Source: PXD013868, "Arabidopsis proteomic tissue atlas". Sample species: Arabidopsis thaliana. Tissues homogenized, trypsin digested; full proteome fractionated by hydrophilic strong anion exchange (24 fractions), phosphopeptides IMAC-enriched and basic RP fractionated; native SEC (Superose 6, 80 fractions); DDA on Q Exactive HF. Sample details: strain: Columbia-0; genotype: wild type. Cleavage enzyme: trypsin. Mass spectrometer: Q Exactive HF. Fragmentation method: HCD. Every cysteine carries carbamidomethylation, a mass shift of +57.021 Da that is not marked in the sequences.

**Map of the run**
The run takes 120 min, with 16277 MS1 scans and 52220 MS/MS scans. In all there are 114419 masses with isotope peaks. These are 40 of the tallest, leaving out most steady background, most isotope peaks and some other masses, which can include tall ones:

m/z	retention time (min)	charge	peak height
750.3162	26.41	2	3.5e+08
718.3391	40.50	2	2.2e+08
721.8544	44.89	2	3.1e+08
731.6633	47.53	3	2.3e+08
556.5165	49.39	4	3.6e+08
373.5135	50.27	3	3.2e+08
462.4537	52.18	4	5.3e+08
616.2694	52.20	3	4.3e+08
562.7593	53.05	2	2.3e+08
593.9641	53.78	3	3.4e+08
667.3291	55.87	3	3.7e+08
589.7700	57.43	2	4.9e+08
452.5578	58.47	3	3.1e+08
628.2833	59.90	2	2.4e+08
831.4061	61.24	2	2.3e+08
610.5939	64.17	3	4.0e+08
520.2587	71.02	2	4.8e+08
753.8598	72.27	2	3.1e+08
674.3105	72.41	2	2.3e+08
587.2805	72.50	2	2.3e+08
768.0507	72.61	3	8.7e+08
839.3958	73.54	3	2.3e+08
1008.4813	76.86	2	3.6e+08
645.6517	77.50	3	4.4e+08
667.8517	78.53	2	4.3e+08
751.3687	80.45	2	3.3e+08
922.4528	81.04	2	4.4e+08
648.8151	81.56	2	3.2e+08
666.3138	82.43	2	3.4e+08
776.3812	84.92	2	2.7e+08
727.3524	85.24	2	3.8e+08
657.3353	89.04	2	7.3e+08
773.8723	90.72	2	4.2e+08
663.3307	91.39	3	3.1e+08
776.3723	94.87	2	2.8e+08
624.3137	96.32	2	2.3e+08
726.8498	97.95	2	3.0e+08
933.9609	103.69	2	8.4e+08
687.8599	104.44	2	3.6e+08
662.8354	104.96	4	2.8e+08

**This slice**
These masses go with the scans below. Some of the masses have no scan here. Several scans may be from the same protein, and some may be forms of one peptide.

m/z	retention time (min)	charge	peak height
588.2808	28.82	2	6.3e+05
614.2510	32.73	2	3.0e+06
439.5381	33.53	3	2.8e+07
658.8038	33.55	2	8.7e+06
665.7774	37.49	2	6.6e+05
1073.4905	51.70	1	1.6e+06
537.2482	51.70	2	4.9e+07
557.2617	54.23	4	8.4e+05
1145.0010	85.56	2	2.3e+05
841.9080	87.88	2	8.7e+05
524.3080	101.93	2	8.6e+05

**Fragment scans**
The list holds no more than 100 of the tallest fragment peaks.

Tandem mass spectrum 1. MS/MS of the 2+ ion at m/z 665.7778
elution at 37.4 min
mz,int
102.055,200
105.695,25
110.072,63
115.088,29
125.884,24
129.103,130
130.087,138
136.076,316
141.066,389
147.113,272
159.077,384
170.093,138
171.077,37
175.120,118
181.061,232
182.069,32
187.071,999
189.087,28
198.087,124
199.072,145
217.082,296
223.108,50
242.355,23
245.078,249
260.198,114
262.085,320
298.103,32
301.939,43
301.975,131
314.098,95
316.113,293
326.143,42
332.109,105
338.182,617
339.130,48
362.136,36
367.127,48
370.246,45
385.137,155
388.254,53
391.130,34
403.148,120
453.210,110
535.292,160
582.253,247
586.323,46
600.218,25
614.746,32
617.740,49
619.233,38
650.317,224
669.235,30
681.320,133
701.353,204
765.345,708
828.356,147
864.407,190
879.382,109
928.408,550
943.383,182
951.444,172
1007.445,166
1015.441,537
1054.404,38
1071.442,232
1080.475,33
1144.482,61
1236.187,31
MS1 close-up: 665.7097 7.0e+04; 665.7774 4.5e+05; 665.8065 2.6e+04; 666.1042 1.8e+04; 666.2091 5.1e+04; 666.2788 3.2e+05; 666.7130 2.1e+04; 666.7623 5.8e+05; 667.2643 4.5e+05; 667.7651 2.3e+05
Sequences that fit:
  ADESYDDM(ox)QLK (confidence 0.99)
Peak annotations: [(102.055, "E immonium"), (129.103, "y1-H2O"), (130.087, "y1-NH3"), (136.076, "Y immonium"), (147.113, "y1"), (159.077, "a2"), (187.071, "b2"), (189.087, "int. ES-CO"), (199.072, "int. ES-H2O"), (217.082, "int. ES"), (245.078, "int. DE"), (260.198, "y2"), (298.103, "b3-H2O"), (314.098, "int. DES-H2O"), (316.113, "b3"), (332.109, "int. DES"), (370.246, "y3-H2O"), (385.137, "b4-H2O"), (388.254, "y3"), (391.130, "int. DM(ox)Q"), (403.148, "b4"), (535.292, "y4"), (586.323, "y5-CH4SO"), (650.317, "y5"), (765.345, "y6"), (864.407, "y7-CH4SO"), (928.408, "y7"), (951.444, "y8-CH4SO"), (1015.441, "y8"), (1144.482, "y9")]
Another precursor seems to contribute: NM(ox)QDM(ox)VEDYR (2+), giving y1 175.120, b2 262.085, y2 338.182, y3 453.210, y4 582.253, y5 681.320, y6 828.356, y7 943.383, y8 1071.442

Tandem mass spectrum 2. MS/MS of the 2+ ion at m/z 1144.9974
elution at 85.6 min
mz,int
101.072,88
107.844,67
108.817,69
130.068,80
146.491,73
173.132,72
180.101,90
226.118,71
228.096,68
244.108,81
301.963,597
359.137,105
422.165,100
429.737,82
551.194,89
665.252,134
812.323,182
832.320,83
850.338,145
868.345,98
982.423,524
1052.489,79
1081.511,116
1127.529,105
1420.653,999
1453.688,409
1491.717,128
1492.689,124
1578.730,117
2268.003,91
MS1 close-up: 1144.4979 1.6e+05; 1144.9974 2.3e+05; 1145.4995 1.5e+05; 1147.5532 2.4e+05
Sequences that fit:
  GWDSYTSAPQNVGLFNECDK picked at isotope +1 (confidence 0.99)
Peak annotations: [(101.072, "Q immonium"), (226.118, "int. PQ"), (244.108, "b2"), (359.137, "b3"), (422.165, "y3"), (551.194, "int. FNEC"), (665.252, "y5"), (812.323, "y6"), (850.338, "b8-H2O"), (868.345, "b8"), (982.423, "y8"), (1081.511, "y9"), (1420.653, "y12"), (1491.717, "y13"), (1578.730, "y14")]

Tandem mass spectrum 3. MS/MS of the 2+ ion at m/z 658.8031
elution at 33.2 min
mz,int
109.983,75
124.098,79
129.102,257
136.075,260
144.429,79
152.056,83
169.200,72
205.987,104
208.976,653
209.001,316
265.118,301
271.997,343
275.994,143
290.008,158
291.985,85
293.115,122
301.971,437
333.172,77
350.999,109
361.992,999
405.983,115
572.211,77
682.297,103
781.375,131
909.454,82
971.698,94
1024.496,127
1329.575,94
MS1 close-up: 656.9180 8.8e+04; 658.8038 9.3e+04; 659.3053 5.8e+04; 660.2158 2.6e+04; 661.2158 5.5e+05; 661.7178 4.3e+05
Sequences that fit:
  YEDKVDAYGEK (confidence 0.99)
Peak annotations: [(129.102, "y1-H2O"), (136.075, "Y immonium"), (265.118, "a2"), (293.115, "b2"), (333.172, "y3"), (682.297, "y6"), (781.375, "y7"), (909.454, "y8"), (1024.496, "y9")]

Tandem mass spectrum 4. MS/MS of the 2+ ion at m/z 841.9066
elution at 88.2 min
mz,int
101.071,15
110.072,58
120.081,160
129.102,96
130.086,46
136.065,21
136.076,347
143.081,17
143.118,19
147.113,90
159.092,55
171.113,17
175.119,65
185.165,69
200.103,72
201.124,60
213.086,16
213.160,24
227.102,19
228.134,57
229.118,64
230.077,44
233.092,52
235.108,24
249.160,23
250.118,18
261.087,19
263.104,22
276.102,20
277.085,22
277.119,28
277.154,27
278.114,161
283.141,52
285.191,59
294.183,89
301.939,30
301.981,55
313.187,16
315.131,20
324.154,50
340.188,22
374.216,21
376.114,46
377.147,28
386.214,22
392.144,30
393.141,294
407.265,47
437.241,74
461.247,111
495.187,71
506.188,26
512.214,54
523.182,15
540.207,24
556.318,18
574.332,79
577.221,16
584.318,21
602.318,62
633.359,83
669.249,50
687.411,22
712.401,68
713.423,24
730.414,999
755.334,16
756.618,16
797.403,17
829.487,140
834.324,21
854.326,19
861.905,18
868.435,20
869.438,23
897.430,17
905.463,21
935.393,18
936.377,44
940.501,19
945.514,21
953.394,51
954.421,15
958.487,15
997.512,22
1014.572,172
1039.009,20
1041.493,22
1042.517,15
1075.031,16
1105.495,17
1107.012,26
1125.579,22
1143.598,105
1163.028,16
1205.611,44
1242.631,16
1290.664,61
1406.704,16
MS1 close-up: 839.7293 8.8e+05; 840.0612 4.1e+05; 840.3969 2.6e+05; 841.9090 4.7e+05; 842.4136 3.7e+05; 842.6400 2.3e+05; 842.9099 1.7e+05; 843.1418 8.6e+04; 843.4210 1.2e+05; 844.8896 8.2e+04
Sequences that fit:
  YNDFEGQVPPELFK (confidence 0.99)
Peak annotations: [(101.071, "Q immonium"), (120.081, "F immonium"), (129.102, "y1-H2O"), (130.086, "y1-NH3"), (136.076, "Y immonium"), (147.113, "y1"), (227.102, "int. PE"), (228.134, "int. QV"), (230.077, "int. ND"), (235.108, "int. DF-CO"), (250.118, "a2"), (261.087, "b2-NH3"), (263.104, "int. DF"), (277.119, "int. FE"), (277.154, "y2-NH3"), (278.114, "b2"), (294.183, "y2"), (315.131, "int. EGQ"), (324.154, "int. PPE"), (340.188, "int. PEL"), (376.114, "b3-NH3"), (377.147, "int. NDF"), (392.144, "int. DFE"), (393.141, "b3"), (407.265, "y3"), (437.241, "int. PPEL"), (506.188, "int. NDFE"), (512.214, "a4"), (523.182, "b4-NH3"), (540.207, "b4"), (633.359, "y5"), (669.249, "b5"), (712.401, "y6-H2O"), (730.414, "y6"), (829.487, "y7"), (854.326, "b7"), (935.393, "b8-H2O"), (936.377, "b8-NH3"), (940.501, "y8-NH3"), (953.394, "b8"), (1014.572, "y9"), (1125.579, "y10-H2O"), (1143.598, "y10"), (1290.664, "y11")]

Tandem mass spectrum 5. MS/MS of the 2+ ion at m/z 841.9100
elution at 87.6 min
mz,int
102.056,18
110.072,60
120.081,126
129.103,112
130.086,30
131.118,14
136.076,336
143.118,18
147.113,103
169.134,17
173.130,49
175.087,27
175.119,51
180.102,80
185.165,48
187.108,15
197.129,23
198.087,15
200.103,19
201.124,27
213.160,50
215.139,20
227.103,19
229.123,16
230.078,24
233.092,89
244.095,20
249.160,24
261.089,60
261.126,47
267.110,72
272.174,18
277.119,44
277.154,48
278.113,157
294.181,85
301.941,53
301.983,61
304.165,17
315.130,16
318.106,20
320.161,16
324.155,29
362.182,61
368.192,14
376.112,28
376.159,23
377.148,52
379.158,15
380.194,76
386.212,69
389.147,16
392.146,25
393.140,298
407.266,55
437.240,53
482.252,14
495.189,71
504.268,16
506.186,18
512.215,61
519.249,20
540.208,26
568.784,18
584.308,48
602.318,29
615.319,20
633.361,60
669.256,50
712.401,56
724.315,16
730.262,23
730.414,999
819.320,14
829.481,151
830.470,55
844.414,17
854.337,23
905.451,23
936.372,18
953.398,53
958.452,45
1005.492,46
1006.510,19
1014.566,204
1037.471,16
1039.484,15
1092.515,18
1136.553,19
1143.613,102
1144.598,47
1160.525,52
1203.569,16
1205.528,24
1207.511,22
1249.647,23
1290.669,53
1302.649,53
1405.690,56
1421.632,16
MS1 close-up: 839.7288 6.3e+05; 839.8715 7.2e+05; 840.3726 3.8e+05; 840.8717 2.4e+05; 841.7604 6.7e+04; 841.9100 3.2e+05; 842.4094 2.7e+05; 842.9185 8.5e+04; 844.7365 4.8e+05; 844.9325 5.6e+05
The same precursor as scan 4. The peaks in common include that scan's y2, y3, y5, y6, y7, y9, y10 and y11.
Sequences that fit:
  YNDFEGQVPPELFK (confidence 0.99)
Peak annotations: [(102.056, "E immonium"), (120.081, "F immonium"), (129.103, "y1-H2O"), (130.086, "y1-NH3"), (136.076, "Y immonium"), (147.113, "y1"), (169.134, "int. VP-CO"), (197.129, "int. VP"), (227.103, "int. PE"), (230.078, "int. ND"), (261.089, "b2-NH3"), (277.119, "int. FE"), (277.154, "y2-NH3"), (278.113, "b2"), (294.181, "y2"), (315.130, "int. EGQ"), (324.155, "int. PPE"), (376.112, "b3-NH3"), (377.148, "int. NDF"), (392.146, "int. DFE"), (393.140, "b3"), (407.266, "y3"), (437.240, "int. PPEL"), (506.186, "int. NDFE"), (512.215, "a4"), (540.208, "b4"), (584.308, "int. PPELF"), (633.361, "y5"), (669.256, "b5"), (712.401, "y6-H2O"), (730.414, "y6"), (829.481, "y7"), (854.337, "b7"), (936.372, "b8-NH3"), (953.398, "b8"), (1014.566, "y9"), (1143.613, "y10"), (1290.669, "y11"), (1405.690, "y12")]

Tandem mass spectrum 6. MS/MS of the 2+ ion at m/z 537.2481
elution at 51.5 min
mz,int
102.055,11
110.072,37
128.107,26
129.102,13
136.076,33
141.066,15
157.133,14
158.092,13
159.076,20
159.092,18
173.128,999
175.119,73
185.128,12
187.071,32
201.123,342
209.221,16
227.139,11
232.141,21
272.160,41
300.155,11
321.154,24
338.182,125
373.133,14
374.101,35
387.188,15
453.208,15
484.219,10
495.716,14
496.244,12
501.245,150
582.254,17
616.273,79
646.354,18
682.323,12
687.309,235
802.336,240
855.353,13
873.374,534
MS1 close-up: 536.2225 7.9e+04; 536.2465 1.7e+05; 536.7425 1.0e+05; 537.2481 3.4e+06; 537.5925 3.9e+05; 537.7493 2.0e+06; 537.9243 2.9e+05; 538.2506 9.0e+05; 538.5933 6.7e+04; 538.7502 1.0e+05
Sequences that fit:
  SLADADYYR (confidence 0.99)
Peak annotations: [(136.076, "Y immonium"), (157.133, "int. LA-CO"), (158.092, "y1-NH3"), (159.076, "int. AD-CO"), (173.128, "a2"), (175.119, "y1"), (185.128, "int. LA"), (187.071, "int. AD"), (201.123, "b2"), (272.160, "b3"), (300.155, "int. LAD"), (321.154, "y2-NH3"), (338.182, "y2"), (373.133, "int. ADAD"), (387.188, "b4"), (484.219, "y3-NH3"), (501.245, "y3"), (616.273, "y4"), (687.309, "y5"), (802.336, "y6"), (873.374, "y7")]

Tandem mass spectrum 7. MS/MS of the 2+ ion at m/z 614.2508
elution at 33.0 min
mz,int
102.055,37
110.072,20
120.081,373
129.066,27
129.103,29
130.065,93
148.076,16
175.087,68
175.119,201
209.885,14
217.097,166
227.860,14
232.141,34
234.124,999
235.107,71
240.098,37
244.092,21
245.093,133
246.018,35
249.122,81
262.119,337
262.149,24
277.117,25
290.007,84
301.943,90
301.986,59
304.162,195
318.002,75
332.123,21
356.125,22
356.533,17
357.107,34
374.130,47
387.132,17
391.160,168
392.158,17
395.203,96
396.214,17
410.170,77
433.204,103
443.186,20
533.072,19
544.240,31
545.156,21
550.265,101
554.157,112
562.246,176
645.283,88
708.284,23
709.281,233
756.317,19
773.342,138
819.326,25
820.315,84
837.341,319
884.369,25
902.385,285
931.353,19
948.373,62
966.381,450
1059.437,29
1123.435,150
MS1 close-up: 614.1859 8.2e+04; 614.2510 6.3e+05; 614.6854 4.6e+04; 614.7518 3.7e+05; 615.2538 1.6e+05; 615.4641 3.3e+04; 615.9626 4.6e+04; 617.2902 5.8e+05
Sequences that fit:
  NFEQM(ox)EEER (confidence 0.99)
Peak annotations: [(102.055, "E immonium"), (120.081, "F immonium"), (175.119, "y1"), (234.124, "a2"), (245.093, "b2-NH3"), (249.122, "int. FE-CO"), (262.119, "b2"), (277.117, "int. FE"), (304.162, "y2"), (374.130, "b3-NH3"), (391.160, "b3"), (410.170, "y6-H2O^2"), (433.204, "y3"), (544.240, "y4-H2O"), (562.246, "y4"), (645.283, "y5-CH4SO"), (709.281, "y5"), (773.342, "y6-CH4SO"), (819.326, "y6-H2O"), (820.315, "y6-NH3"), (837.341, "y6"), (902.385, "y7-CH4SO"), (948.373, "y7-H2O"), (966.381, "y7")]

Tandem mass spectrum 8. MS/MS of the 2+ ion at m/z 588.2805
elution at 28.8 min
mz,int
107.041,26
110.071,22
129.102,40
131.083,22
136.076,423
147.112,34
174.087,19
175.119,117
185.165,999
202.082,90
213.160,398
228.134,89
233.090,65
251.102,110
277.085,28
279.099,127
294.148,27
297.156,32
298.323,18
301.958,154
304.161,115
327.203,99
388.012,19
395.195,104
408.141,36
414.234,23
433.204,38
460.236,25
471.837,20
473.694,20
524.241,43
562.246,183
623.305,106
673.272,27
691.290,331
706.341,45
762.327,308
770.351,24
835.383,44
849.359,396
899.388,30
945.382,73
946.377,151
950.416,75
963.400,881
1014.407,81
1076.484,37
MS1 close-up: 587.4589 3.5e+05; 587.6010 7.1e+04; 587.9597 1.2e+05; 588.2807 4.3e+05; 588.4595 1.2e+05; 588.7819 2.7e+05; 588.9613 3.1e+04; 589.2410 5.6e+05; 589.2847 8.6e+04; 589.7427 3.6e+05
Sequences that fit:
  VLNSAEEEER (confidence 0.99)
Peak annotations: [(174.087, "int. NS-CO"), (175.119, "y1"), (185.165, "a2"), (202.082, "int. NS"), (213.160, "b2"), (228.134, "int. LN"), (304.161, "y2"), (327.203, "b3"), (414.234, "b4"), (433.204, "y3"), (473.694, "y8-NH3^2"), (562.246, "y4"), (673.272, "y5-H2O"), (691.290, "y5"), (762.327, "y6"), (849.359, "y7"), (945.382, "y8-H2O"), (946.377, "y8-NH3"), (963.400, "y8"), (1076.484, "y9")]
Another precursor seems to contribute: YDEM(ox)VETM(ox)K (2+), giving y1 147.112, b2 279.099, y2 294.148, y3 395.195, b3 408.141, y4 524.241, y5 623.305, y7 899.388, y8 1014.407

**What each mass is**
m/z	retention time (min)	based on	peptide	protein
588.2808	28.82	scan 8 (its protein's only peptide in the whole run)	VLNSAEEEER	Rab-GAP TBC domain-containing protein (A0A178U9M5) (rests on one peptide)
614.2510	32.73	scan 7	NFEQM(ox)EEER	hypothetical protein (A0A654ERL1)
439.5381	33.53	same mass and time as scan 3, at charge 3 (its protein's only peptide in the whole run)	YEDKVDAYGEK	RTNLB4 (rests on one peptide)
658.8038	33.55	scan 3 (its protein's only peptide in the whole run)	YEDKVDAYGEK	RTNLB4 (rests on one peptide)
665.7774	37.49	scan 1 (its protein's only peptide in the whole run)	ADESYDDM(ox)QLK	MIP3 (rests on one peptide)
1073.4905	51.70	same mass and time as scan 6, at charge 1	SLADADYYR	hypothetical protein (A0A654ERL1)
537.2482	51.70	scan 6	SLADADYYR	hypothetical protein (A0A654ERL1)
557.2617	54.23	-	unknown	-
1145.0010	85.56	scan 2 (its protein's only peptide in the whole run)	GWDSYTSAPQNVGLFNECDK picked at isotope +1	MIP3 (rests on one peptide)
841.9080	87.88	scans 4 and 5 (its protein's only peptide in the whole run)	YNDFEGQVPPELFK	PEX3 (rests on one peptide)
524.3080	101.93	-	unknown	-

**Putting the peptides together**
- Scans 1 and 2: 2 peptides of Sec1 family domain-containing protein MIP3 (MIP3, F4IP69). These scans cover residues 384-403 and 676-686 of its 838 residues.
- Scans 6 and 7: 2 peptides of hypothetical protein (AN1_LOCUS7394, A0A654ERL1). These scans cover residues 206-214 and 280-288 of its 356 residues.